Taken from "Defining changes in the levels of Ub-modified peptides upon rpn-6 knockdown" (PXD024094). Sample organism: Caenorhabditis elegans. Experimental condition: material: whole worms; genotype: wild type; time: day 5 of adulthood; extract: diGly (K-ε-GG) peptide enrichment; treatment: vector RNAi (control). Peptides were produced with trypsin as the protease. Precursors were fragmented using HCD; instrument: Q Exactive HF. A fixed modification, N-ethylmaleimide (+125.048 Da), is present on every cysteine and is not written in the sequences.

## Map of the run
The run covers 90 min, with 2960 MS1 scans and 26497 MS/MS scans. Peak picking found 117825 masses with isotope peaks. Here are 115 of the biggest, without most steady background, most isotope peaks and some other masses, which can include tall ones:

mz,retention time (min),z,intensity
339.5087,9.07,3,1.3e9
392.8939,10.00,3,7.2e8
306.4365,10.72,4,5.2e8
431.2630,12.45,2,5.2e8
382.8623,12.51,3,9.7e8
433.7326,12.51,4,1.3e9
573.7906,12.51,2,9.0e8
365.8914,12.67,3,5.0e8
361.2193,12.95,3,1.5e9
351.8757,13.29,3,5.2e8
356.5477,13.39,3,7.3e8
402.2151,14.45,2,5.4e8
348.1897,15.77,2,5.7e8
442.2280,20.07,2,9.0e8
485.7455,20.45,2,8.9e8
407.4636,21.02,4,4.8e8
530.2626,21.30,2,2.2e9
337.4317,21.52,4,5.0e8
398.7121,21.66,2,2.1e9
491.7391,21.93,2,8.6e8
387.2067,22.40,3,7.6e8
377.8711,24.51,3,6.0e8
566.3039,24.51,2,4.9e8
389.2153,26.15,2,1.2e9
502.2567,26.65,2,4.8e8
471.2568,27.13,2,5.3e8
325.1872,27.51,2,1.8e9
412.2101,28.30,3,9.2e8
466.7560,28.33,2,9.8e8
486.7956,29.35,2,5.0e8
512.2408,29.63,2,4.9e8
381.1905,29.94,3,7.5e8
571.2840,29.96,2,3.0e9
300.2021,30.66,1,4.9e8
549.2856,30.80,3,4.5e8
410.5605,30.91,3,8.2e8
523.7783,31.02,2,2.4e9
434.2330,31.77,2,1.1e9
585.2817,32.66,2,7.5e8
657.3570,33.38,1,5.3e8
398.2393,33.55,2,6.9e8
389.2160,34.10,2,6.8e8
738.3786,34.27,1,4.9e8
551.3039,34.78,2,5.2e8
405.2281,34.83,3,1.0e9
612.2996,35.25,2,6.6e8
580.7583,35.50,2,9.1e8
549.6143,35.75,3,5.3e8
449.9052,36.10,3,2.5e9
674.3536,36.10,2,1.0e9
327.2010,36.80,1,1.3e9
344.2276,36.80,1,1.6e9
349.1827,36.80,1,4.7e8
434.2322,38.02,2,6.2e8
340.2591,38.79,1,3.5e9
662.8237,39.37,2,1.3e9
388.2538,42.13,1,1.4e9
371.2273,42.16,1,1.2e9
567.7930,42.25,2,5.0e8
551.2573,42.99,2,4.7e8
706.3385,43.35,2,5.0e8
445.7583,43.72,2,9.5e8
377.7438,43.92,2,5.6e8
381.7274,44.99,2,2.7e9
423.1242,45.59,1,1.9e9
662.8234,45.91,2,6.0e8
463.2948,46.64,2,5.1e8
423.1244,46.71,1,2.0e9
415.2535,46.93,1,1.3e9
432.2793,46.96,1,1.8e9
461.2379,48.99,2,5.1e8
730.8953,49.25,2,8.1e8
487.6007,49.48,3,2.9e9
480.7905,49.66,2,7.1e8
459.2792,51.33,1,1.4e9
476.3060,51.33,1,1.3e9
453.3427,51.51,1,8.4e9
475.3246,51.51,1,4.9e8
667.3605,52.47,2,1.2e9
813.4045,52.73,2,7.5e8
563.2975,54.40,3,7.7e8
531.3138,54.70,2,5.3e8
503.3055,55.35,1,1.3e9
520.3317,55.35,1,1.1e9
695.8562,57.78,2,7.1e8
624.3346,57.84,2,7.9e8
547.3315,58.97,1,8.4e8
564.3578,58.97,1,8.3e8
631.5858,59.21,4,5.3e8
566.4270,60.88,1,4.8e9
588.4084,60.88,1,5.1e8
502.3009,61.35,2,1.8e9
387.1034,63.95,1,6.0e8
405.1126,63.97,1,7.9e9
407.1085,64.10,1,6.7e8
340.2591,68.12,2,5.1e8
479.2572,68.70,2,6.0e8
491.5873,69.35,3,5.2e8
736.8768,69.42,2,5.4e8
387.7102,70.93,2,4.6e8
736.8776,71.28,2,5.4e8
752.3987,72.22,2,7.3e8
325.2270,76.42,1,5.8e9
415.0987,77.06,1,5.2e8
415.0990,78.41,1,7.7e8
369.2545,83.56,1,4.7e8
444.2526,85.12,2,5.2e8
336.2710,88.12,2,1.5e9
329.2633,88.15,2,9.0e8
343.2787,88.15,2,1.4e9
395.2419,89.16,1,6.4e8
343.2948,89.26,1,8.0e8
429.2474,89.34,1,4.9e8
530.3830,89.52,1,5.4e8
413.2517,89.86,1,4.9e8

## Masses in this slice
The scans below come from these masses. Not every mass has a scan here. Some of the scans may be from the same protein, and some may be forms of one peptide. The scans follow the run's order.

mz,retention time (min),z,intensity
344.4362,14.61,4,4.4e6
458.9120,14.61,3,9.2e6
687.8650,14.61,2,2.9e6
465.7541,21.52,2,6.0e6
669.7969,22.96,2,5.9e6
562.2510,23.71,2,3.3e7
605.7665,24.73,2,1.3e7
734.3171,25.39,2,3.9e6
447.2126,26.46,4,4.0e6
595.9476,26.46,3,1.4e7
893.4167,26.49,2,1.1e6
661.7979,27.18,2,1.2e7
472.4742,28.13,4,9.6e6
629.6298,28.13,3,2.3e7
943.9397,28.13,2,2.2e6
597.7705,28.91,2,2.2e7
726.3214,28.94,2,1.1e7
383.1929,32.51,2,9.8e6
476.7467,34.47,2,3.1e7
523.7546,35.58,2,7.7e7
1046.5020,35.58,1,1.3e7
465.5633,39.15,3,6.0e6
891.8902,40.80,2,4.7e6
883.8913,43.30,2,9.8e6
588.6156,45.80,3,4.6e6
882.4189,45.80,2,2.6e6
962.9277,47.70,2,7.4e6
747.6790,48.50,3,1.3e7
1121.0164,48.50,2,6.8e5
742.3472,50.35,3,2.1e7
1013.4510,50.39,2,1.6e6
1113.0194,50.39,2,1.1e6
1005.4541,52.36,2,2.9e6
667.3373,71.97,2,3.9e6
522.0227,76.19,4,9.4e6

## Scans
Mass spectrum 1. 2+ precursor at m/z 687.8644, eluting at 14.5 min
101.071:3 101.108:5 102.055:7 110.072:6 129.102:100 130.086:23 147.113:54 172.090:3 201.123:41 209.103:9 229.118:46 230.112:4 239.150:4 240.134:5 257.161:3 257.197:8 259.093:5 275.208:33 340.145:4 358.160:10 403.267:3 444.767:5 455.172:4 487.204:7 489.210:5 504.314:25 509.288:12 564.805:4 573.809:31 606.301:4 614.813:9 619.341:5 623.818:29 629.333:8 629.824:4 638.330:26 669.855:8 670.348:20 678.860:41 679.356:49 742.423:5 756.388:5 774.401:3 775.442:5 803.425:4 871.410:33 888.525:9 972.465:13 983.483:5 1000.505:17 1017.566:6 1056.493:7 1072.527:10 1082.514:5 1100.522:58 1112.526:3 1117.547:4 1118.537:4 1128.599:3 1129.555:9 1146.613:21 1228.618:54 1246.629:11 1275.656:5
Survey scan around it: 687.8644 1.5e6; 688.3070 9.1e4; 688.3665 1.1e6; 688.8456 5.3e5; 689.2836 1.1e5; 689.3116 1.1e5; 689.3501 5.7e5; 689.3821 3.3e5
Peak annotations: y1-H2O (129.102) | b9 (1100.522) | y1 (147.113) | b10 (1228.618) | parent-NH3(2+) (679.356) | b2 (229.118) | a2 (201.123) | parent-H2O(2+) (678.860) | b7 (871.410) | y2 (275.208) | y9(2+) (573.809) | y10(2+) (638.330) | y4 (504.314) | y1-NH3 (130.086) | y9 (1146.613) | b8 (972.465) | y8(2+) (509.288) | a9 (1072.527) | b3 (358.160) | y7 (888.525) | b10(2+) (614.813) | y2-H2O (257.197) | E immonium (102.055) | b4 (487.204) | y8 (1017.566) | internal EE (259.093) | b9-H2O (1082.514) | b6 (756.388) | y10 (1275.656) | y7(2+) (444.767) | y6 (775.442) | K immonium (101.108) | y5 (619.341) | internal TQ (230.112) | y9-H2O(2+) (564.805) | b10-NH3(2+) (606.301) | y9-H2O (1128.599) | Q immonium (101.071) | internal QK (257.161) | y3 (403.267)
Ranking:
1. VEEELRDTQKK, high
From: Tropomyosin isoforms a/b/d/f (lev-11, Q22866)

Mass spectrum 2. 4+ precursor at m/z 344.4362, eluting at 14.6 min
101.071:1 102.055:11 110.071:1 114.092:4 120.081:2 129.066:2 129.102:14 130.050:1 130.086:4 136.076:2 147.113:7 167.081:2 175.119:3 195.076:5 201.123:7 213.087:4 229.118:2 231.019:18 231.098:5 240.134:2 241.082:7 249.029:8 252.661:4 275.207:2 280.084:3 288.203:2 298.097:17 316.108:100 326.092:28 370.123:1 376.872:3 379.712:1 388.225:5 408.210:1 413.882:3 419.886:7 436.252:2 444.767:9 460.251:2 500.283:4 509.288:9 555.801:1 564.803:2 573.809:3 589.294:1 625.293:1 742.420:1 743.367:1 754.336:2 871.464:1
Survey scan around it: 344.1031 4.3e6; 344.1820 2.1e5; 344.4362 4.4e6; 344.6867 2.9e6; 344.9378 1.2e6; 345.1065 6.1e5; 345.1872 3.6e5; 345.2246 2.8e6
The same neutral mass as scan 1, at another charge and at about the same time. The peaks in common include scan 1's b2, y1, y2, y7(2+), y8(2+) and y9(2+).
Peak annotations: y1-H2O (129.102) | E immonium (102.055) | y7(2+) (444.767) | y8(2+) (509.288) | y1 (147.113) | a2 (201.123) | y6(2+) (388.225) | y1-NH3 (130.086) | y4(2+) (252.661) | y8-H2O(2+) (500.283) | y9(2+) (573.809) | y2 (275.207) | b2 (229.118) | y9-H2O(2+) (564.803) | y7-NH3(2+) (436.252) | y6-NH3(2+) (379.712) | Q immonium (101.071)
Ranking:
1. VEEELRDTQKK, high
From: Tropomyosin isoforms a/b/d/f (lev-11, Q22866)

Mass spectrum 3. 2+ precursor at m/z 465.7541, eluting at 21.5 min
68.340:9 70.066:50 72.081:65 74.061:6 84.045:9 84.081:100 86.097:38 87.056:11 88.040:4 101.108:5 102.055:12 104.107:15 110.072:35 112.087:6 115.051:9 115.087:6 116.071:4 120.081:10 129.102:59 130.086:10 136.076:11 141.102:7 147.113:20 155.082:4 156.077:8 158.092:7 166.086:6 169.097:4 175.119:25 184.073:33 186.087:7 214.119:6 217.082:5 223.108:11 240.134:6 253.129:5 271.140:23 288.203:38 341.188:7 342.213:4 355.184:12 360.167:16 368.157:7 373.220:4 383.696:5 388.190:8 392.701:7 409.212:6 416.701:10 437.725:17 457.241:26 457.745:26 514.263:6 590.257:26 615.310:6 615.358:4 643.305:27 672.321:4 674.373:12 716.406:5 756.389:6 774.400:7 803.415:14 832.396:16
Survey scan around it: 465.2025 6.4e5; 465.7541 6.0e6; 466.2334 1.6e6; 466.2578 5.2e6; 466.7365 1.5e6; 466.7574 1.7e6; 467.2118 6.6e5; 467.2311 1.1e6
Peak annotations: V immonium (72.081) | L/I immonium (86.097) | y2 (288.203) | b5 (643.305) | parent-NH3(2+) 13C (457.745) | parent-NH3(2+) (457.241) | y1 (175.119) | E immonium (102.055) | E-H2O immonium (84.045) | y6 (774.400) | y1-NH3 (158.092) | a5 (615.310) | R-NH3 immonium (112.087) | b4 (514.263) | b6 (756.389)
Ranking:
1. RVEEELR, very low
From: Tropomyosin isoforms a/b/d/f (lev-11, Q22866), if the peptide is right

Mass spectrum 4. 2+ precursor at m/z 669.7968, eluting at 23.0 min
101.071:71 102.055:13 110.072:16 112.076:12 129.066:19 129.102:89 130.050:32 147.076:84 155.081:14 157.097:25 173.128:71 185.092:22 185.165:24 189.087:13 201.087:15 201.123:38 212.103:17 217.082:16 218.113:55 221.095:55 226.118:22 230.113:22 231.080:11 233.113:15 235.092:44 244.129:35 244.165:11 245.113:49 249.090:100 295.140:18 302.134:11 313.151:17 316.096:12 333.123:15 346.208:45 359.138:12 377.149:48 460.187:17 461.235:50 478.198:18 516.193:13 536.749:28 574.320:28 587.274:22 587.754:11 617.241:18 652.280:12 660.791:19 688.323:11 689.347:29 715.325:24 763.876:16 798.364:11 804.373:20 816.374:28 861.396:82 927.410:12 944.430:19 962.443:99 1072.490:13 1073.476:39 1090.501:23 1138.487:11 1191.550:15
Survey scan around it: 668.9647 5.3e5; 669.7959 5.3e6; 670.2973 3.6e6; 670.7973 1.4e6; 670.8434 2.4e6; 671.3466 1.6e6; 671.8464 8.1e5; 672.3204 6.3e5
Peak annotations: b2 (249.090) | y9 (962.443) | y1 (147.076) | y8 (861.396) | Q immonium (101.071) | y2 (218.113) | a2 (221.095) | y4 (461.235) | b3 (377.149) | y3 (346.208) | y10-NH3 (1073.476) | internal DK (244.129) | y1-NH3 (130.050) | y6 (689.347) | y5 (574.320) | y10-H2O(2+) (536.749) | y10 (1090.501) | y11-H2O(2+) (587.274) | internal TQ (230.113) | b2-CH4SO (185.092) | y7 (804.373) | y1-H2O (129.066) | y9-H2O (944.430) | parent-H2O(2+) (660.791) | b4 (478.198) | internal TQ-H2O (212.103) | b4-H2O (460.187) | b3-CH4SO (313.151) | y2-NH3 (201.087) | y11 (1191.550) | y10-H2O (1072.490) | b3-H2O (359.138) | b2-H2O (231.080) | b11-H2O(2+) (587.754)
Ranking:
1. M[Oxidation]TQTGDDLDKAQ, high
From: Tropomyosin isoforms a/b/d/f (lev-11, Q22866)

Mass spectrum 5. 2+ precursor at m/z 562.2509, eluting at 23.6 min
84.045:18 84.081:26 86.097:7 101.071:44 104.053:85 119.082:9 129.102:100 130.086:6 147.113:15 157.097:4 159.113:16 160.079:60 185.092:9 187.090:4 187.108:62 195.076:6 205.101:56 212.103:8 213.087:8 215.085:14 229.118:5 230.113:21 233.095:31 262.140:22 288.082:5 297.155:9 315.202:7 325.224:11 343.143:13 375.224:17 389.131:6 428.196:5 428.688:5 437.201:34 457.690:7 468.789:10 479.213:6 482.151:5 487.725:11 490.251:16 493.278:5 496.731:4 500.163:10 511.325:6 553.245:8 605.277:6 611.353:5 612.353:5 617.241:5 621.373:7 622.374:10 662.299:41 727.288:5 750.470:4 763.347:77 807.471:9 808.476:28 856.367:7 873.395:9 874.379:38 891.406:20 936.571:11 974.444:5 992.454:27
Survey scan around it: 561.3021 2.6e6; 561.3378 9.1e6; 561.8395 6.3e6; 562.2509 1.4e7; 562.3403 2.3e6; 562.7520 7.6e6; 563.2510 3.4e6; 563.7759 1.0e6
Peak annotations: y1-H2O (129.102) | M immonium (104.053) | y7 (763.347) | a2 (205.101) | Q immonium (101.071) | y6 (662.299) | y8-NH3 (874.379) | y8-H2O(2+) (437.201) | b2 (233.095) | y9 (992.454) | K-NH3 immonium (84.081) | y2 (262.140) | internal TQ (230.113) | y8 (891.406) | Q-NH3 immonium (84.045) | y3 (375.224) | y4 (490.251) | y1 (147.113) | b2-H2O (215.085) | b3-H2O (343.143) | y9-H2O(2+) (487.725) | y8-H2O (873.395) | internal TQ-H2O (212.103) | parent-H2O(2+) (553.245) | L/I immonium (86.097) | internal TGDD (389.131) | y5 (605.277) | y1-NH3 (130.086) | internal GDD (288.082) | y9-H2O (974.444) | internal DL (229.118) | y9(2+) (496.731)
Ranking:
1. MTQTGDDLDK, high
From: Tropomyosin isoforms a/b/d/f (lev-11, Q22866)

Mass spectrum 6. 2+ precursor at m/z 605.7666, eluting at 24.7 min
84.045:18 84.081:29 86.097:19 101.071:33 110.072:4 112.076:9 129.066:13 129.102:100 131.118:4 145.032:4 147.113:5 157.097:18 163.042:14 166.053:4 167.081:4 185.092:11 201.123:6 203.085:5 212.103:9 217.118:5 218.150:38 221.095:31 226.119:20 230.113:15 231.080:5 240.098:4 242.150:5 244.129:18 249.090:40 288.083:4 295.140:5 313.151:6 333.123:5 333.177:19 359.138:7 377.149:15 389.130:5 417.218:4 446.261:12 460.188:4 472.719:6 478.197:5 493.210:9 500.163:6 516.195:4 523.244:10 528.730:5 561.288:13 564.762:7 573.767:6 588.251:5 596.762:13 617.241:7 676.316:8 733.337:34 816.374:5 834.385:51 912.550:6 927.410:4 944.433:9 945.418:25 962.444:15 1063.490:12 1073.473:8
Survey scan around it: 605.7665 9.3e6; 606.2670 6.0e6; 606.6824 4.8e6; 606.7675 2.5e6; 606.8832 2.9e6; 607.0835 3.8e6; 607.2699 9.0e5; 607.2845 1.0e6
Against scan 4, the neutral mass is about 128.06 Da lighter. Shared peaks include scan 4's b2, b3 and b4. Moved by the same mass: that scan's y3 to 218.150 (y2 here), y4 to 333.177 (y3 here), y5 to 446.261 (y4 here), y6 to 561.288 (y5 here), y7 to 676.316 (y6 here).
Peak annotations: y8 (834.385) | b2 (249.090) | y2 (218.150) | y7 (733.337) | Q immonium (101.071) | a2 (221.095) | K-NH3 immonium (84.081) | y9-NH3 (945.418) | y3 (333.177) | L/I immonium (86.097) | Q-NH3 immonium (84.045) | internal DK (244.129) | b3 (377.149) | internal TQ (230.113) | y9 (962.444) | y5 (561.288) | parent-H2O(2+) (596.762) | y10 (1063.490) | y4 (446.261) | b2-CH4SO (185.092) | y10-H2O(2+) (523.244) | y9-H2O (944.433) | internal TQ-H2O (212.103) | y6 (676.316) | b3-H2O (359.138) | y2-NH3 (201.123) | parent-CH4SO(2+) (573.767) | y9-H2O(2+) (472.719) | b3-CH4SO (313.151) | y8-H2O (816.374) | b2-H2O (231.080) | b4 (478.197) | internal TGDD (389.130) | internal GDD (288.083) | b4-H2O (460.188)
Ranking:
1. M[Oxidation]TQTGDDLDKA, high
From: Tropomyosin isoforms a/b/d/f (lev-11, Q22866)

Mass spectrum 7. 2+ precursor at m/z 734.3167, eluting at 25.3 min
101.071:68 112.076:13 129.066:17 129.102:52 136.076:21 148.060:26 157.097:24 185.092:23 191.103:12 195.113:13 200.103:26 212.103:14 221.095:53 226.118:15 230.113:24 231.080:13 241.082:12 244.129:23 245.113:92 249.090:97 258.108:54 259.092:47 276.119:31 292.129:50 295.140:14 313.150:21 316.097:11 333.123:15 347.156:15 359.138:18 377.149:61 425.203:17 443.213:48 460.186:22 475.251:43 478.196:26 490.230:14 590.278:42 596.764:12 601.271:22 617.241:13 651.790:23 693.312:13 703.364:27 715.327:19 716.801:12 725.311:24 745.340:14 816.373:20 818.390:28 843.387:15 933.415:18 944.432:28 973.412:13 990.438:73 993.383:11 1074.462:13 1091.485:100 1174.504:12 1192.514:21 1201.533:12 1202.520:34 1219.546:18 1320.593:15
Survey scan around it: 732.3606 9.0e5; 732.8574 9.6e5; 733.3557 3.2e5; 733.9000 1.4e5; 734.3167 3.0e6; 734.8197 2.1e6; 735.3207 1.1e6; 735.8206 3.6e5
Relative to scan 4, this peptide measures about 129.04 Da heavier. Shared peaks include that scan's b2, b3 and b4. Shifted by that mass: scan 4's y1 to 276.119 (y2 here), y2 to 347.156 (y3 here), y3 to 475.251 (y4 here), y4 to 590.278 (y5 here), y5 to 703.364 (y6 here).
Peak annotations: y10 (1091.485) | b2 (249.090) | y9 (990.438) | Q immonium (101.071) | b3 (377.149) | y2-H2O (258.108) | a2 (221.095) | y2-NH3 (259.092) | y4 (475.251) | y5 (590.278) | y11-NH3 (1202.520) | y2 (276.119) | y7 (818.390) | y6 (703.364) | internal AQ (200.103) | b4 (478.196) | y1 (148.060) | internal TQ (230.113) | parent-H2O(2+) (725.311) | internal DK (244.129) | b2-CH4SO (185.092) | b12-H2O(2+) (651.790) | b4-H2O (460.186) | y11-H2O(2+) (601.271) | b3-CH4SO (313.150) | b11 (1192.514) | y11 (1219.546) | y8 (933.415) | b3-H2O (359.138) | y3 (347.156) | internal TQ-H2O (212.103) | y9-NH3 (973.412) | b2-H2O (231.080) | y10-NH3 (1074.462) | b11(2+) (596.764) | b11-H2O (1174.504) | y11-H2O (1201.533) | b9 (993.383)
Ranking:
1. M[Oxidation]TQTGDDLDKAQE, high
From: Tropomyosin isoforms a/b/d/f (lev-11, Q22866)

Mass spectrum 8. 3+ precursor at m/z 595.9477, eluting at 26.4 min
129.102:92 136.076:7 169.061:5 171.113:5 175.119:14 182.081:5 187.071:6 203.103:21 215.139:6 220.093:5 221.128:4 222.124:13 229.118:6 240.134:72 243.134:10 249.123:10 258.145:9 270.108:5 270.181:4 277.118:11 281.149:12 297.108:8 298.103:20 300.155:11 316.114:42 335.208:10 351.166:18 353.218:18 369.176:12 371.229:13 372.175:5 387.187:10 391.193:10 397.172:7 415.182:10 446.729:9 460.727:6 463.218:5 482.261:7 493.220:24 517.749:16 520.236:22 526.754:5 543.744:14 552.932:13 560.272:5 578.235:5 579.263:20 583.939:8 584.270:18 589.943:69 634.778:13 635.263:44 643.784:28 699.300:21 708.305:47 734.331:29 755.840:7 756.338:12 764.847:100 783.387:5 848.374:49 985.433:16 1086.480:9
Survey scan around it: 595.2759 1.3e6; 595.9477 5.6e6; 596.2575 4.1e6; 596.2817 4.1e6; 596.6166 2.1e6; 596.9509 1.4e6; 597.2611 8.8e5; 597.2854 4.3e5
Peak annotations: y13(2+) (764.847) | b2-H2O (240.134) | parent-H2O(3+) (589.943) | y7 (848.374) | y12(2+) (708.305) | y5 (635.263) | y6 (734.331) | y11(2+) (643.784) | y8(2+) (493.220) | y4 (520.236) | y12-H2O(2+) (699.300) | y10(2+) (579.263) | b3-H2O (353.218) | y8 (985.433) | b9-H2O(2+) (517.749) | y9(2+) (543.744) | y1 (175.119) | b3 (371.229) | y14(3+) (552.932) | y11-H2O(2+) (634.778) | y13-NH3(2+) (756.338) | y3 (391.193) | internal LE (243.134) | y9 (1086.480) | b2 (258.145) | y13-H2O(2+) (755.840) | b4-H2O (482.261) | b8-H2O(2+) (460.727) | internal LE-CO (215.139) | b9(2+) (526.754) | internal LEE (372.175) | b7-H2O (783.387)
Ranking:
1. EKLEEATHNVDESER, high
From: Tropomyosin isoforms a/b/d/f (lev-11, Q22866)

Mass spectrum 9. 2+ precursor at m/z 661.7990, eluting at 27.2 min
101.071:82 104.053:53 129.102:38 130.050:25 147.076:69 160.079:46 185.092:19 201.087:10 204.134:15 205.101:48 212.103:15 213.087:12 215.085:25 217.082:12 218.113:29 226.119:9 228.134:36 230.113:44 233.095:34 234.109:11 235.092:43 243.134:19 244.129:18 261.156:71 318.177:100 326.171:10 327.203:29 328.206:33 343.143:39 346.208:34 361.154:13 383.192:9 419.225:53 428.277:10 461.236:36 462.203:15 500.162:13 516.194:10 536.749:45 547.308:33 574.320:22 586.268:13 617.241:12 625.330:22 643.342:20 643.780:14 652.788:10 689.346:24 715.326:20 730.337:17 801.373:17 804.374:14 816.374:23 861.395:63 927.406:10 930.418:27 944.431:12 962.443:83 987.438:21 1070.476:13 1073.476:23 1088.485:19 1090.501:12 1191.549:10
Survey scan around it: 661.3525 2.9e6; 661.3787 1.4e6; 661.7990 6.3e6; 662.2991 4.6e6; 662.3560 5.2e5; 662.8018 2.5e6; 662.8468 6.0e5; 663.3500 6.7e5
Compared with scan 4, the neutral mass is about 16.00 Da lighter. Shared peaks include scan 4's y4, y5, y6, y7, y8, y9, y10 and y11. Moved by the same mass: that scan's b2 to 233.095, b3 to 361.154, b4 to 462.203.
Peak annotations: y9 (962.443) | Q immonium (101.071) | y1 (147.076) | y8 (861.395) | M immonium (104.053) | a2 (205.101) | y10-H2O(2+) (536.749) | internal TQ (230.113) | b3-H2O (343.143) | y4 (461.236) | y3 (346.208) | b2 (233.095) | y2 (218.113) | b2-H2O (215.085) | y1-NH3 (130.050) | y6 (689.346) | y10-NH3 (1073.476) | y5 (574.320) | internal DK (244.129) | b4 (462.203) | internal TQ-H2O (212.103) | y7 (804.374) | b3 (361.154) | y9-H2O (944.431) | y10 (1090.501) | y11 (1191.549) | y2-NH3 (201.087) | parent-H2O(2+) (652.788)
Ranking:
1. MTQTGDDLDKAQ, high
From: Tropomyosin isoforms a/b/d/f (lev-11, Q22866)

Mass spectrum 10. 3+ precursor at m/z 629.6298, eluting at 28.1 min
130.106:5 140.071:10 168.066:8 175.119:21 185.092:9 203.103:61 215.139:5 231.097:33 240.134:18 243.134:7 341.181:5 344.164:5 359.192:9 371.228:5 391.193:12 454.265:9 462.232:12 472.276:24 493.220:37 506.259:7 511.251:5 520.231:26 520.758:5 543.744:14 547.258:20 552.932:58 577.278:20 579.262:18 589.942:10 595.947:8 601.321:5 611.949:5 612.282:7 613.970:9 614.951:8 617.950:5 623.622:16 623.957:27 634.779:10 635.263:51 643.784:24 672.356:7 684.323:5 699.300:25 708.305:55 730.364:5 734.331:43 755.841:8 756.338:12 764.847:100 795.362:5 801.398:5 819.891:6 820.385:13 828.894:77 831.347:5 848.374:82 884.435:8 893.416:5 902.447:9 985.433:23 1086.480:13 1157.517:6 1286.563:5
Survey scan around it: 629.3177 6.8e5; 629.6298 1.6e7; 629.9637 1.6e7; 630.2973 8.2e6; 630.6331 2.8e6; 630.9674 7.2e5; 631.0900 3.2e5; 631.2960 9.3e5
Relative to scan 8, the neutral mass is about 101.05 Da heavier. Recurring here: scan 8's y8(2+), y9, y9(2+), y10(2+), y11(2+), y12(2+), y13(2+) and y14(3+). Moved by the same mass, divided by the ion's charge: that scan's b2 to 359.192 (b3 here), b3 to 472.276 (b4 here), b9(2+) to 577.278 (b10(2+) here).
Peak annotations: y13(2+) (764.847) | y7 (848.374) | y14(2+) (828.894) | a2 (203.103) | y14(3+) (552.932) | y12(2+) (708.305) | y5 (635.263) | y6 (734.331) | y8(2+) (493.220) | b2 (231.097) | parent-NH3(3+) (623.957) | y4 (520.231) | y12-H2O(2+) (699.300) | y11(2+) (643.784) | b4 (472.276) | y8 (985.433) | y1 (175.119) | b10(2+) (577.278) | y10(2+) (579.262) | parent-H2O(3+) (623.622) | y9(2+) (543.744) | y9 (1086.480) | y14-NH3(2+) (820.385) | y13-NH3(2+) (756.338) | y3 (391.193) | y11-H2O(2+) (634.779) | b8 (902.447) | b4-H2O (454.265) | b3 (359.192) | y13-H2O(2+) (755.841) | y15(3+) (595.947) | b8-H2O (884.435) | internal LE (243.134) | y10 (1157.517) | y14-H2O(2+) (819.891) | b12(2+) (684.323) | y7-NH3 (831.347) | b7 (801.398) | b9-H2O(2+) (511.251) | y11 (1286.563) | y15(2+) (893.416) | internal LE-CO (215.139) | b3-H2O (341.181) | internal EKL (371.228) | b5 (601.321) | b6 (730.364)
Ranking:
1. TEKLEEATHNVDESER, high
From: Tropomyosin isoforms a/b/d/f (lev-11, Q22866)

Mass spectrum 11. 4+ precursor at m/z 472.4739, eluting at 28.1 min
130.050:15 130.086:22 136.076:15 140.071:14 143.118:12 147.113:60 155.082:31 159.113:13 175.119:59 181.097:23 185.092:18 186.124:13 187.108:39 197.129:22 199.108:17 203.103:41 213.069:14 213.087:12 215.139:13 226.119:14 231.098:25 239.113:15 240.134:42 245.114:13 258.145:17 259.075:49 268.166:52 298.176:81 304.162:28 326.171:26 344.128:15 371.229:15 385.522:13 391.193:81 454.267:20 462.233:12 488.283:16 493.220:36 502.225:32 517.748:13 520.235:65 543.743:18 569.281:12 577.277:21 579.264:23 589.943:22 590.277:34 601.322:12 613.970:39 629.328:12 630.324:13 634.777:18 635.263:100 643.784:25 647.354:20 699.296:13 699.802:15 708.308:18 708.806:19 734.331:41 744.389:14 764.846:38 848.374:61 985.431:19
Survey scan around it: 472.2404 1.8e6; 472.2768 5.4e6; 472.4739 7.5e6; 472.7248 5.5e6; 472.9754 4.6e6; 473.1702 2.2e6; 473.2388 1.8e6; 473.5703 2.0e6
The same neutral mass as scan 10, at another charge and at about the same time. Shared peaks include that scan's y7, y8, y8(2+), y9(2+), y10(2+), y11(2+), y12(2+) and y13(2+).
Peak annotations: y5 (635.263) | y3 (391.193) | y4 (520.235) | y7 (848.374) | y1 (175.119) | internal EK-H2O (240.134) | y6 (734.331) | a2 (203.103) | y13(2+) (764.846) | y8(2+) (493.220) | y4-H2O (502.225) | y2 (304.162) | y11(2+) (643.784) | b2 (231.098) | y10(2+) (579.264) | b10(2+) (577.277) | b4-H2O (454.267) | y8 (985.431) | y12(2+) 13C (708.806) | y12(2+) (708.308) | y9(2+) (543.743) | y11-H2O(2+) (634.777) | internal EK (258.145) | internal TH (239.113) | internal EKL (371.229) | y12-H2O(2+) 13C (699.802) | y12-H2O(2+) (699.296) | b5 (601.322) | b2-H2O (213.087)
Ranking:
1. TEKLEEATHNVDESER, high
From: Tropomyosin isoforms a/b/d/f (lev-11, Q22866)

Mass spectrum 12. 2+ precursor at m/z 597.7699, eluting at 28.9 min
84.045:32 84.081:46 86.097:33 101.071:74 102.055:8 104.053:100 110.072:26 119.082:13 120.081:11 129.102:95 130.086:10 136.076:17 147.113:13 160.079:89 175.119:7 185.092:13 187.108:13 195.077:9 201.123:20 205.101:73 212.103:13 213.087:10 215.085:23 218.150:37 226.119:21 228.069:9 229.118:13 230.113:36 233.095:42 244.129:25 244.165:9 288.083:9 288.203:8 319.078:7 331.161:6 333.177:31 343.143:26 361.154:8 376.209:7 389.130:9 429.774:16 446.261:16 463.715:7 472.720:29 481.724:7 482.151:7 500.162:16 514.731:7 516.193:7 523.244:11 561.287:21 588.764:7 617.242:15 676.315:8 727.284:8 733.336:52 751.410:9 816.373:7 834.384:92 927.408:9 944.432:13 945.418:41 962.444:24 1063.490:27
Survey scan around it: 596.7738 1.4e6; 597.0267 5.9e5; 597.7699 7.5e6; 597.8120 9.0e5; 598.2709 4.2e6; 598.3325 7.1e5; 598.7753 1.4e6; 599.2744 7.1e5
Against scan 6, the neutral mass is about 15.99 Da lighter. Recurring here: scan 6's y3, y4, y5, y6, y7, y8, y9 and y10. Moved by the same mass: that scan's b2 to 233.095, b3 to 361.154.
Peak annotations: M immonium (104.053) | y8 (834.384) | Q immonium (101.071) | a2 (205.101) | y7 (733.336) | K-NH3 immonium (84.081) | b2 (233.095) | y9-NH3 (945.418) | y2 (218.150) | internal TQ (230.113) | L/I immonium (86.097) | Q-NH3 immonium (84.045) | y3 (333.177) | y9-H2O(2+) (472.720) | y10 (1063.490) | b3-H2O (343.143) | internal DK (244.129) | y9 (962.444) | b2-H2O (215.085) | y5 (561.287) | y2-NH3 (201.123) | y4 (446.261) | y9-H2O (944.432) | internal TQ-H2O (212.103) | internal DL (229.118) | y10-H2O(2+) (523.244) | internal GDD (288.083) | internal TGDD (389.130) | y6 (676.315) | b3 (361.154) | parent-H2O(2+) (588.764) | y8-H2O (816.373) | y9(2+) (481.724) | internal TQT (331.161)
Ranking:
1. MTQTGDDLDKA, high
From: Tropomyosin isoforms a/b/d/f (lev-11, Q22866)

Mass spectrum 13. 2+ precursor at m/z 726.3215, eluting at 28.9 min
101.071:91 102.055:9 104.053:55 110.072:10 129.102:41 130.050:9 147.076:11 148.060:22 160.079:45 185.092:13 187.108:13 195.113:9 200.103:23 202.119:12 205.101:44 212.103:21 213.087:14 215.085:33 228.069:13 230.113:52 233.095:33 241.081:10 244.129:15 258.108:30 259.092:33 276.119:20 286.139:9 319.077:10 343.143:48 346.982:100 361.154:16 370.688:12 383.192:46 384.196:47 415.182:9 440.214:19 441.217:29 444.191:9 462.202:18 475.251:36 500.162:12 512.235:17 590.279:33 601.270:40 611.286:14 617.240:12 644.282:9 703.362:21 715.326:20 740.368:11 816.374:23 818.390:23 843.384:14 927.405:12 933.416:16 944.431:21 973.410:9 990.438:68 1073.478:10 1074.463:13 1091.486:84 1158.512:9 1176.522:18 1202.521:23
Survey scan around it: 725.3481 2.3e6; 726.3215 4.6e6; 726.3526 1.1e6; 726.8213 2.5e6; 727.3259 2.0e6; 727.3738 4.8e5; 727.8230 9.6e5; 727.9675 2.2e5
Against scan 7, the neutral mass is about 15.99 Da lighter. Recurring here: scan 7's y2, y4, y5, y6, y7, y8, y9 and y10. Shifted by that mass: that scan's b2 to 233.095, b3 to 361.154, b4 to 462.202, b11 to 1176.522.
Peak annotations: Q immonium (101.071) | y10 (1091.486) | y9 (990.438) | M immonium (104.053) | internal TQ (230.113) | b3-H2O (343.143) | a2 (205.101) | y11-H2O(2+) (601.270) | y4 (475.251) | y2-NH3 (259.092) | b2 (233.095) | y5 (590.279) | b2-H2O (215.085) | y2-H2O (258.108) | y11-NH3 (1202.521) | internal AQ (200.103) | y7 (818.390) | y1 (148.060) | y6 (703.362) | internal TQ-H2O (212.103) | y2 (276.119) | b4 (462.202) | b11 (1176.522) | b3 (361.154) | y8 (933.416) | internal DK (244.129) | y10-NH3 (1074.463) | internal TQ-CO (202.119) | y10-H2O (1073.478) | y1-H2O (130.050) | b12-NH3(2+) (644.282) | E immonium (102.055) | y9-NH3 (973.410) | b4-H2O (444.191) | b11-H2O (1158.512)
Ranking:
1. MTQTGDDLDKAQE, high
From: Tropomyosin isoforms a/b/d/f (lev-11, Q22866)

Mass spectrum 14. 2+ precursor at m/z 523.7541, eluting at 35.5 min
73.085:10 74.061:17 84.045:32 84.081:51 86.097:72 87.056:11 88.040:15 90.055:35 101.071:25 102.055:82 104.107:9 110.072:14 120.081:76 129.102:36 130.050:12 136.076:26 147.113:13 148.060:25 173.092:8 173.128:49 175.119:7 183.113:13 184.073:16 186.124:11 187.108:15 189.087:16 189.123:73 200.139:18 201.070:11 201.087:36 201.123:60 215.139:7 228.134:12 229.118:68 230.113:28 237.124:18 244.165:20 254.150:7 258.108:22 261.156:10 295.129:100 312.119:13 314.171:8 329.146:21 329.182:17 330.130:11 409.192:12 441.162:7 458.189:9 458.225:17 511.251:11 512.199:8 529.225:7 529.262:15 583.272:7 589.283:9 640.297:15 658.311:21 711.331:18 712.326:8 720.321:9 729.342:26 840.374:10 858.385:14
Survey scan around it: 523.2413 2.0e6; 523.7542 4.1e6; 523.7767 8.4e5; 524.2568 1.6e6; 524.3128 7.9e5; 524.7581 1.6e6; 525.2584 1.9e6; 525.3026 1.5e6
Peak annotations: E immonium (102.055) | y2 (189.123) | b2 (201.123) | a2 (173.128) | y1 (90.055) | E-H2O immonium (84.045) | b7 (729.342) | Q immonium (101.071) | internal QEA (329.146) | b6 (658.311) | b7-H2O (711.331) | b4 (458.225) | b3 (329.182) | a1 (74.061) | b5 (529.262) | b6-H2O (640.297) | b8 (858.385) | internal EAE-H2O (312.119) | b2-H2O (183.113) | internal EAE (330.130) | b5-H2O (511.251) | b8-H2O (840.374) | y6 (589.283) | internal QEAE (458.189)
Ranking:
1. TVQEAEAEVA, high
From: Tropomyosin isoforms a/b/d/f (lev-11, Q22866)

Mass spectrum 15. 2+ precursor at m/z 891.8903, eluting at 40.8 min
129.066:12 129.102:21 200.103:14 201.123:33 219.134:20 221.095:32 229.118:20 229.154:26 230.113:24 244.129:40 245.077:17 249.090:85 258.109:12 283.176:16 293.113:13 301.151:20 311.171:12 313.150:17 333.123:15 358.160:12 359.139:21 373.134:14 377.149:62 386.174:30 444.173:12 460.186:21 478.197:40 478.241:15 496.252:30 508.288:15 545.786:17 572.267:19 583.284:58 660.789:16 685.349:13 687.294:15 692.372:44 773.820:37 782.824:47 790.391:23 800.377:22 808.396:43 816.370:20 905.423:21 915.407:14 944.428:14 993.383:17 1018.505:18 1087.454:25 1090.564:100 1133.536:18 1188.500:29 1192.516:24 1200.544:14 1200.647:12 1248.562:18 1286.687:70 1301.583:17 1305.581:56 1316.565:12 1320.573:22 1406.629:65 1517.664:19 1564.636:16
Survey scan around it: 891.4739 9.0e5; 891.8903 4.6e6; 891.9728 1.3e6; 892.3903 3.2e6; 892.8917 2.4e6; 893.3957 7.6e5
Against scan 7, this peptide measures about 315.15 Da heavier. The peaks in common include scan 7's b2, b3, b4, b9 and b11. Moved by the same mass: scan 7's y4 to 790.391 (y7 here), y5 to 905.423 (y8 here), y6 to 1018.505 (y9 here), y7 to 1133.536 (y10 here), y8 to 1248.562 (y11 here).
Peak annotations: b2 (249.090) | y13 (1406.629) | b3 (377.149) | y12 (1305.581) | b14(2+) (782.824) | b4 (478.197) | internal DK (244.129) | b14-H2O(2+) (773.820) | y2-H2O (201.123) | a2 (221.095) | internal TQ (230.113) | b11 (1192.516) | y7 (790.391) | b12 (1320.573) | b3-H2O (359.139) | y8 (905.423) | b4-H2O (460.186) | internal DL (229.118) | y2 (219.134) | y14-NH3 (1517.664) | y10 (1133.536) | y9 (1018.505) | y11 (1248.562) | internal ED (245.077) | b9 (993.383) | b3-CH4SO (313.150) | b12(2+) (660.789) | b14 (1564.636) | internal QED (373.134) | internal AQ (200.103) | internal EDL (358.160) | internal AQED (444.173) | internal QE (258.109)
Ranking:
1. M[Oxidation]TQTGDDLDKAQEDLS, high
From: Tropomyosin isoforms a/b/d/f (lev-11, Q22866)

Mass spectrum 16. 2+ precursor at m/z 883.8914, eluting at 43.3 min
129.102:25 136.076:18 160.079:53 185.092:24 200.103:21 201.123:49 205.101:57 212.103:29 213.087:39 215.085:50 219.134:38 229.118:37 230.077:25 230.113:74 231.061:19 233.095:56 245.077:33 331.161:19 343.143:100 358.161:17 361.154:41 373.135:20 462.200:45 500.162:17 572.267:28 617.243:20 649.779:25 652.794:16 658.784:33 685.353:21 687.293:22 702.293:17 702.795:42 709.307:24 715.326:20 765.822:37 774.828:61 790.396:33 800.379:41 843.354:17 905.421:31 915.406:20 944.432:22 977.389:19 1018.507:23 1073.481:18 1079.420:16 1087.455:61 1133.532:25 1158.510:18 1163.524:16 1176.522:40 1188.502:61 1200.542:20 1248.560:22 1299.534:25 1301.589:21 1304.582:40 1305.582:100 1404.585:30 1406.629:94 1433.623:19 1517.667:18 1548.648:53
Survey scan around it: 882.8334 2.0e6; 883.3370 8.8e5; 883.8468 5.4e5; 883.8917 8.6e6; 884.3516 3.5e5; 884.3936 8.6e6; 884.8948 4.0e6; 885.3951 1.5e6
Compared with scan 15, the neutral mass is about 16.00 Da lighter. The peaks in common include that scan's y2, y7, y8, y9, y10, y11, y12 and y13. Moved by the same mass: scan 15's b2 to 233.095, b3 to 361.154, b4 to 462.200, b9 to 977.389, b11 to 1176.522.
Peak annotations: y12 (1305.582) | b3-H2O (343.143) | y13 (1406.629) | internal TQ (230.113) | b14(2+) (774.828) | a2 (205.101) | b2 (233.095) | b14 (1548.648) | b2-H2O (215.085) | y2-H2O (201.123) | b4 (462.200) | b3 (361.154) | b12 (1304.582) | b11 (1176.522) | y2 (219.134) | b14-H2O(2+) (765.822) | internal DL (229.118) | y7 (790.396) | internal ED (245.077) | y8 (905.421) | internal TQ-H2O (212.103) | y10 (1133.532) | y9 (1018.507) | y11 (1248.560) | internal AQ (200.103) | internal QED (373.135) | internal TQT (331.161) | b9 (977.389) | b13 (1433.623) | internal DD (231.061) | y14-NH3 (1517.667) | b11-H2O (1158.510) | internal EDL (358.161) | b12(2+) (652.794)
Ranking:
1. MTQTGDDLDKAQEDLS, high
From: Tropomyosin isoforms a/b/d/f (lev-11, Q22866)

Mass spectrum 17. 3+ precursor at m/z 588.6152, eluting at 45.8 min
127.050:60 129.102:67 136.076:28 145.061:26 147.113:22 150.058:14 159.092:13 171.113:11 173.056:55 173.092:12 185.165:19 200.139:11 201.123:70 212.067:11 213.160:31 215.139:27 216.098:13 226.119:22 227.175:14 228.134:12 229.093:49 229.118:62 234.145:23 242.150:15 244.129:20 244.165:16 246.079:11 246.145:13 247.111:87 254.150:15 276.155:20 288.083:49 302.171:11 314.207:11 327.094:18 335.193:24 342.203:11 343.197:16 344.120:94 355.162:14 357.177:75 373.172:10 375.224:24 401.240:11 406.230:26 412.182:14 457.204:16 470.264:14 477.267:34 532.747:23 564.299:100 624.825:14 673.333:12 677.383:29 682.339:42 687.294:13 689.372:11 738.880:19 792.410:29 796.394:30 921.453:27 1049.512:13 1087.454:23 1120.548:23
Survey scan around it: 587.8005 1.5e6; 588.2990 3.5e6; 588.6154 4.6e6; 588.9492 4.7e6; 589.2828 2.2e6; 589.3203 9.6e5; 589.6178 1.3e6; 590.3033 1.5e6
Peak annotations: y6 (564.299) | y1-H2O (129.102) | b2 (173.056) | b3 (288.083) | y13(2+) (682.339) | y5 (477.267) | y15(2+) (796.394) | y7 (677.383) | y8 (792.410) | y9 (921.453) | y4 (406.230) | a2 (145.061) | y3 (335.193) | y2 (234.145) | b10 (1087.454) | y11 (1120.548) | internal AAT-H2O (226.119) | y1 (147.113) | internal AAT (244.129) | y14(2+) (738.880) | internal LSAA (343.197) | y12(2+) (624.825) | y10 (1049.512) | y13-H2O(2+) (673.333)
Ranking:
1. GDDLDKAQEDLSAATSK, high
From: Tropomyosin isoforms a/b/d/f (lev-11, Q22866)

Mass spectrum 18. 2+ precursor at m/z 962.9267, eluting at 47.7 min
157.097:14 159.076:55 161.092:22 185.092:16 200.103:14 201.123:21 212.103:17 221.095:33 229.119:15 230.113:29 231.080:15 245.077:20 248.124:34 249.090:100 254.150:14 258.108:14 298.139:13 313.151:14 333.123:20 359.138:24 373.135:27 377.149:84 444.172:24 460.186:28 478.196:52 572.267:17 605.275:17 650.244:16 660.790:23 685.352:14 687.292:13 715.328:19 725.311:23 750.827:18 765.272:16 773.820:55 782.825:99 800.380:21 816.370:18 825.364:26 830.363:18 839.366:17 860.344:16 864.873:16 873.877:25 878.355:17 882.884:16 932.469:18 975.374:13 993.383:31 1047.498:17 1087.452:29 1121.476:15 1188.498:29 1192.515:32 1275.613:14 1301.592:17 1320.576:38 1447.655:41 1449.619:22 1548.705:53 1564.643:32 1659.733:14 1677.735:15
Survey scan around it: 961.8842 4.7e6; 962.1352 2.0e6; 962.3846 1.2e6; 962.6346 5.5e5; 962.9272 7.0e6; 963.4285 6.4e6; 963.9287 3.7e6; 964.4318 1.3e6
Against scan 15, the neutral mass is about 142.07 Da heavier. Shared peaks include scan 15's b3, b4, b9, b11, b12, b12(2+), b14 and b14(2+). Shifted by that mass: that scan's y7 to 932.469 (y9 here), y8 to 1047.498 (y10 here), y10 to 1275.613 (y12 here), y12 to 1447.655 (y14 here), y13 to 1548.705 (y15 here).
Peak annotations: b2 (249.090) | b14(2+) (782.825) | b3 (377.149) | internal TG (159.076) | b14-H2O(2+) (773.820) | y15 (1548.705) | b4 (478.196) | y14 (1447.655) | b12 (1320.576) | y3 (248.124) | a2 (221.095) | b11 (1192.515) | b14 (1564.643) | b9 (993.383) | y3-H2O (230.113) | b4-H2O (460.186) | internal QED (373.135) | b16-H2O(2+) (873.877) | b3-H2O (359.138) | internal AQED (444.172) | b12(2+) (660.790) | b13(2+) (725.311) | y2 (161.092) | b13 (1449.619) | internal LS (201.123) | internal ED (245.077) | y7-H2O (715.328) | b15-H2O(2+) (830.363) | y9 (932.469) | y6 (605.275) | b8 (878.355) | y10 (1047.498) | b15(2+) (839.366) | b6 (650.244) | b2-CH4SO (185.092) | b7 (765.272) | b8-H2O (860.344) | b16(2+) (882.884) | b15 (1677.735) | b10 (1121.476) | internal DL (229.119) | b2-H2O (231.080) | internal AQ (200.103) | b3-CH4SO (313.151) | internal QE (258.108) | y12 (1275.613) | b9-H2O (975.374)
Ranking:
1. M[Oxidation]TQTGDDLDKAQEDLSAA, high
From: Tropomyosin isoforms a/b/d/f (lev-11, Q22866)

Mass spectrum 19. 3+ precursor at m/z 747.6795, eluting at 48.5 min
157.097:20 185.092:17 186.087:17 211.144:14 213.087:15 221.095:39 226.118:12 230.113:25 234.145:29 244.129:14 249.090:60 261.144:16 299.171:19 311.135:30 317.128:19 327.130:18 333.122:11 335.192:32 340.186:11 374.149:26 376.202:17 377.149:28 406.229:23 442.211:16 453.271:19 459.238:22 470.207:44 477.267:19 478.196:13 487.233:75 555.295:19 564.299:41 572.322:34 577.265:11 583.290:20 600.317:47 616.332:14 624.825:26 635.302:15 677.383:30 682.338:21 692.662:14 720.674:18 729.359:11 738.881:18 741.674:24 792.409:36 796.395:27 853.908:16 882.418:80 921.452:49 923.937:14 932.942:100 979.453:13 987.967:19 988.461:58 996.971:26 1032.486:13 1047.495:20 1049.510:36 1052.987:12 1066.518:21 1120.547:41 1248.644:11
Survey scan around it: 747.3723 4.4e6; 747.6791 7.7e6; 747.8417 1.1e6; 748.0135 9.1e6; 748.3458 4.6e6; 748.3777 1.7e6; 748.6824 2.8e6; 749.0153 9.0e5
Relative to scan 18, this peptide measures about 316.18 Da heavier. The peaks in common include that scan's b2, b3 and b4. Shifted by that mass: that scan's y2 to 477.267 (y5 here), y3 to 564.299 (y6 here), y6 to 921.452 (y9 here), y9 to 1248.644 (y12 here).
Peak annotations: y18(2+) (932.942) | y17(2+) (882.418) | b2 (249.090) | y19-NH3(2+) (988.461) | y9 (921.452) | y6 (564.299) | y11 (1120.547) | a2 (221.095) | y8 (792.409) | y10 (1049.510) | y3 (335.192) | y7 (677.383) | y2 (234.145) | b3 (377.149) | y15(2+) (796.395) | y12(2+) (624.825) | y19(2+) (996.971) | internal TQ (230.113) | parent-H2O(3+) (741.674) | y4 (406.229) | y13(2+) (682.338) | y20(2+) (1047.495) | y5 (477.267) | y19-H2O(2+) (987.967) | y14(2+) (738.881) | b2-CH4SO (185.092) | y16(2+) (853.908) | y18-H2O(2+) (923.937) | internal DK (244.129) | b4 (478.196) | y10-NH3 (1032.486) | y12 (1248.644)
Ranking:
1. M[Oxidation]TQTGDDLDKAQEDLSAATSK, high
From: Tropomyosin isoforms a/b/d/f (lev-11, Q22866)

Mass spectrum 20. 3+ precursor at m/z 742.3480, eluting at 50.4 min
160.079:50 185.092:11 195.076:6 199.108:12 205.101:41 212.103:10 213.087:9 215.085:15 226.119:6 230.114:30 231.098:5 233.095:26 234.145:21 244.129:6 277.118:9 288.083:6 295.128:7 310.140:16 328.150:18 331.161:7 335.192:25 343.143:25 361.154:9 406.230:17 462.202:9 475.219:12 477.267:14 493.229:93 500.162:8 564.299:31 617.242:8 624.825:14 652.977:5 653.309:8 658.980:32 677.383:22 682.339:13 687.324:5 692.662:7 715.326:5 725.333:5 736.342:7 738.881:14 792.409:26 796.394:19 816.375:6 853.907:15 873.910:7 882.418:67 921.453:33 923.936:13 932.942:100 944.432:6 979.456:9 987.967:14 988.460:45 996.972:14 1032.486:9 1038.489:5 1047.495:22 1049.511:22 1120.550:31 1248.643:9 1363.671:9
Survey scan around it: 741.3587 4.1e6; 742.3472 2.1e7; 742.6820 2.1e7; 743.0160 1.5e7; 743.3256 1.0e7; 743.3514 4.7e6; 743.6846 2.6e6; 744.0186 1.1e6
Against scan 19, the neutral mass is about 15.99 Da lighter. The peaks in common include scan 19's y13(2+), y14(2+), y15(2+), y16(2+), y17(2+), y18(2+), y19(2+) and y20(2+). Moved by the same mass: that scan's b2 to 233.095, b3 to 361.154, b4 to 462.202.
Peak annotations: y18(2+) (932.942) | y17(2+) (882.418) | y19-NH3(2+) (988.460) | a2 (205.101) | y9 (921.453) | y6 (564.299) | y11 (1120.550) | internal TQ (230.114) | b2 (233.095) | y8 (792.409) | b3-H2O (343.143) | y3 (335.192) | y10 (1049.511) | y20(2+) (1047.495) | y7 (677.383) | y2 (234.145) | y15(2+) (796.394) | y4 (406.230) | y16(2+) (853.907) | b2-H2O (215.085) | y14(2+) (738.881) | y19(2+) (996.972) | y19-H2O(2+) (987.967) | y5 (477.267) | y12(2+) (624.825) | y18-H2O(2+) (923.936) | y13(2+) (682.339) | internal TQ-H2O (212.103) | b3 (361.154) | y13 (1363.671) | b4 (462.202) | y10-NH3 (1032.486) | y12 (1248.643) | parent-H2O(3+) (736.342) | internal TQT (331.161) | y17-NH3(2+) (873.910) | internal DK (244.129) | internal GDD (288.083) | y20-H2O(2+) (1038.489)
Ranking:
1. MTQTGDDLDKAQEDLSAATSK, high
From: Tropomyosin isoforms a/b/d/f (lev-11, Q22866)

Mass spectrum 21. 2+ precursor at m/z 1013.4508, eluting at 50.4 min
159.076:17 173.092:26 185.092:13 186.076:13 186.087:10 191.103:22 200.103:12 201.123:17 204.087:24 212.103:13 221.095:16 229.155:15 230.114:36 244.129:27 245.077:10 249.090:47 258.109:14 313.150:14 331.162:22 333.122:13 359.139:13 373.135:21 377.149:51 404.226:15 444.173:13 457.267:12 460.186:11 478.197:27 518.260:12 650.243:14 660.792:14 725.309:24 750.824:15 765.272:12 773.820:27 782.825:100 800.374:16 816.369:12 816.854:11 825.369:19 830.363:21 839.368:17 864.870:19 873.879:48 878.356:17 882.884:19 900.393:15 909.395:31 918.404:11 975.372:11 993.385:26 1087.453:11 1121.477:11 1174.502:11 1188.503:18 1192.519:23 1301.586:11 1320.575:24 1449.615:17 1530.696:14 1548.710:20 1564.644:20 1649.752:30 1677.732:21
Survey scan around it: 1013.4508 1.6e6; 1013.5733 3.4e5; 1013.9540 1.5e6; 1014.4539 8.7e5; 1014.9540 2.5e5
Against scan 18, this peptide measures about 101.05 Da heavier. Recurring here: scan 18's b12(2+), b13, b13(2+), b14, b14(2+), b15, b15(2+) and b16(2+). Shifted by that mass: that scan's y14 to 1548.710 (y15 here), y15 to 1649.752 (y16 here).
Peak annotations: b14(2+) (782.825) | b3 (377.149) | b16-H2O(2+) (873.879) | b2 (249.090) | internal TQ (230.114) | b17-H2O(2+) (909.395) | y16 (1649.752) | y3-H2O (244.129) | b14-H2O(2+) (773.820) | b4 (478.197) | y2-H2O (173.092) | b9 (993.385) | b12 (1320.575) | b13(2+) (725.309) | b11 (1192.519) | y2 (191.103) | y4-H2O (331.162) | internal QED (373.135) | b15-H2O(2+) (830.363) | b15 (1677.732) | b14 (1564.644) | y15 (1548.710) | b16(2+) (882.884) | b8 (878.356) | internal TG (159.076) | internal LS (201.123) | b15(2+) (839.368) | b13 (1449.615) | a2 (221.095) | b6 (650.243) | internal QE (258.109) | b12(2+) (660.792) | b3-CH4SO (313.150) | y15-H2O (1530.696) | b3-H2O (359.139) | b2-CH4SO (185.092) | internal TQ-H2O (212.103) | internal AQED (444.173) | y8-H2O (816.369) | b7 (765.272) | internal AQ (200.103) | b10 (1121.477) | b4-H2O (460.186) | b17(2+) (918.404) | b9-H2O (975.372) | b11-H2O (1174.502) | internal ED (245.077)
Ranking:
1. M[Oxidation]TQTGDDLDKAQEDLSAAT, high
From: Tropomyosin isoforms a/b/d/f (lev-11, Q22866)

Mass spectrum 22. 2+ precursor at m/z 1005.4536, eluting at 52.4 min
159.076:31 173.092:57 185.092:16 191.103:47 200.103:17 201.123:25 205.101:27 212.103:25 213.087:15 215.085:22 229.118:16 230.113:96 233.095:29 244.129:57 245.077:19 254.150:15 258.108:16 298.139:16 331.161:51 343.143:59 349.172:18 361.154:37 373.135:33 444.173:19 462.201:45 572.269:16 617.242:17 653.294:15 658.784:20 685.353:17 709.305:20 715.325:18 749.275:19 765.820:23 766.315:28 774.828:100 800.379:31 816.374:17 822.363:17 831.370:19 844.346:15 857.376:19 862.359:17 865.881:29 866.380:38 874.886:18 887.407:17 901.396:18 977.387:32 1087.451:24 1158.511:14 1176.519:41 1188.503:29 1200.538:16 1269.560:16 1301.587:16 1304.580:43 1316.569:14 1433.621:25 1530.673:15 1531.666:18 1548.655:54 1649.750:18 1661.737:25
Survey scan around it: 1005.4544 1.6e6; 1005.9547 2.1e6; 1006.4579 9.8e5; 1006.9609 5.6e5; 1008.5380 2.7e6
Against scan 21, this peptide measures about 15.99 Da lighter. The peaks in common include that scan's y2 and y16. Shifted by that mass: scan 21's b2 to 233.095, b3 to 361.154, b4 to 462.201, b7 to 749.275, b8 to 862.359.
Peak annotations: b14(2+) (774.828) | internal TQ (230.113) | b3-H2O (343.143) | y3-H2O (244.129) | y2-H2O (173.092) | b14 (1548.655) | y4-H2O (331.161) | y2 (191.103) | b4 (462.201) | b12 (1304.580) | b11 (1176.519) | b16-NH3(2+) (866.380) | b3 (361.154) | internal QED (373.135) | b9 (977.387) | internal TG (159.076) | b16-H2O(2+) (865.881) | b2 (233.095) | b14-NH3(2+) (766.315) | a2 (205.101) | b13 (1433.621) | b15 (1661.737) | internal LS (201.123) | internal TQ-H2O (212.103) | b14-H2O(2+) (765.820) | b2-H2O (215.085) | internal AQED (444.173) | internal ED (245.077) | b7 (749.275) | b15(2+) (831.370) | b16(2+) (874.886) | b17-H2O(2+) (901.396) | y15-NH3 (1531.666) | y4 (349.172) | y16 (1649.750) | b15-H2O(2+) (822.363) | b8 (862.359) | y8-H2O (816.374) | internal AQ (200.103) | y9-H2O (887.407) | internal DL (229.118) | internal QE (258.108) | b8-H2O (844.346) | b11-H2O (1158.511)
Ranking:
1. MTQTGDDLDKAQEDLSAAT, high
From: Tropomyosin isoforms a/b/d/f (lev-11, Q22866)

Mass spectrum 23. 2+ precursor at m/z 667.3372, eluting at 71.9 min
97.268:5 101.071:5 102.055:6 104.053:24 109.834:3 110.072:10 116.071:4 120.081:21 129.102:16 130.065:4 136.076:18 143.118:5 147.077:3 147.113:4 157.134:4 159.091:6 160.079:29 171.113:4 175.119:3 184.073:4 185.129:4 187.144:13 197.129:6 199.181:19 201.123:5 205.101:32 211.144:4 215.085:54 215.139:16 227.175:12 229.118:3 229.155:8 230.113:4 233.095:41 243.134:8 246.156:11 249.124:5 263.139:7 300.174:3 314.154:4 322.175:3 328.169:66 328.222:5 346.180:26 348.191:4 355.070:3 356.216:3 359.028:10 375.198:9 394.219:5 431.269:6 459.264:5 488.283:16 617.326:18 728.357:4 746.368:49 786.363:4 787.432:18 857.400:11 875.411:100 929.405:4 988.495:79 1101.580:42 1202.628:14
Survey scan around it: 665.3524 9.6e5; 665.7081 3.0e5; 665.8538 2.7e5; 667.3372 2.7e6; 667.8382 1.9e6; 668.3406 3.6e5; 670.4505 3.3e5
Peak annotations: y7 (875.411) | y8 (988.495) | b3-H2O (328.169) | b2-H2O (215.085) | y6 (746.368) | y9 (1101.580) | b2 (233.095) | a2 (205.101) | b3 (346.180) | M immonium (104.053) | internal LL-CO (199.181) | y5 (617.326) | internal TL (215.139) | y4 (488.283) | y10 (1202.628) | internal TL-CO (187.144) | internal LL (227.175) | y7-H2O (857.400) | y2 (246.156) | y3 (375.198) | internal LE (243.134) | internal TL-H2O (197.129) | E immonium (102.055) | a4 (431.269) | b4 (459.264) | internal TLL (328.222) | y6-H2O (728.357) | internal LLE (356.216)
Ranking:
1. MTLLEEELERA, high
From: Tropomyosin isoforms a/b/d/f (lev-11, Q22866)

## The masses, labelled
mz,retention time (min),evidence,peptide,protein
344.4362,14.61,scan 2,VEEELRDTQKK,lev-11
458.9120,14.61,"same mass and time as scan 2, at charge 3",VEEELRDTQKK,lev-11
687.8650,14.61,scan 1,VEEELRDTQKK,lev-11
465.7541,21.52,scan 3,RVEEELR (only a guess),"lev-11, if the peptide is right"
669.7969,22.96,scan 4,M[Oxidation]TQTGDDLDKAQ,lev-11
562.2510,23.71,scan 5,MTQTGDDLDK,lev-11
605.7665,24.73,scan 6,M[Oxidation]TQTGDDLDKA,lev-11
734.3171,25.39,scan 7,M[Oxidation]TQTGDDLDKAQE,lev-11
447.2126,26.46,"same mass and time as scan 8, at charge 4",EKLEEATHNVDESER,lev-11
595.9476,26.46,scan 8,EKLEEATHNVDESER,lev-11
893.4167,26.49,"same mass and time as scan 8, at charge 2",EKLEEATHNVDESER,lev-11
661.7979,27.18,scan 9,MTQTGDDLDKAQ,lev-11
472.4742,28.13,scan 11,TEKLEEATHNVDESER,lev-11
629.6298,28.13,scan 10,TEKLEEATHNVDESER,lev-11
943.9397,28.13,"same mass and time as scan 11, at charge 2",TEKLEEATHNVDESER,lev-11
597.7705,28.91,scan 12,MTQTGDDLDKA,lev-11
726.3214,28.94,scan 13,MTQTGDDLDKAQE,lev-11
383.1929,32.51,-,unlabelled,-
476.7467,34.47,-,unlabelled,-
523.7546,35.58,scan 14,TVQEAEAEVA,lev-11
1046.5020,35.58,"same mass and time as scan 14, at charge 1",TVQEAEAEVA,lev-11
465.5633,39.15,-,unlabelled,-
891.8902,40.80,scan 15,M[Oxidation]TQTGDDLDKAQEDLS,lev-11
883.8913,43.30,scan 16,MTQTGDDLDKAQEDLS,lev-11
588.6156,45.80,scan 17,GDDLDKAQEDLSAATSK,lev-11
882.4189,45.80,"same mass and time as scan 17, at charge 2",GDDLDKAQEDLSAATSK,lev-11
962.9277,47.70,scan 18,M[Oxidation]TQTGDDLDKAQEDLSAA,lev-11
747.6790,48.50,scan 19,M[Oxidation]TQTGDDLDKAQEDLSAATSK,lev-11
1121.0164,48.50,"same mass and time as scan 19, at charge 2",M[Oxidation]TQTGDDLDKAQEDLSAATSK,lev-11
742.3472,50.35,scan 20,MTQTGDDLDKAQEDLSAATSK,lev-11
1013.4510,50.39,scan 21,M[Oxidation]TQTGDDLDKAQEDLSAAT,lev-11
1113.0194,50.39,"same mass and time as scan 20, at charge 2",MTQTGDDLDKAQEDLSAATSK,lev-11
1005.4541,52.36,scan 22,MTQTGDDLDKAQEDLSAAT,lev-11
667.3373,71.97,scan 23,MTLLEEELERA,lev-11
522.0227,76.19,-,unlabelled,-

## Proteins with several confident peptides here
- Scans 1, 2, 4, 5, 6, 7, 8, 9, 10, 11, 12, 13, 14, 15, 16, 17, 18, 19, 20, 21, 22 and 23: 14 peptides of Tropomyosin isoforms a/b/d/f (lev-11, Q22866). These scans cover residues 39-70, 77-86, 92-102 and 110-125 of its 284 residues. Scan 3 may belong here too.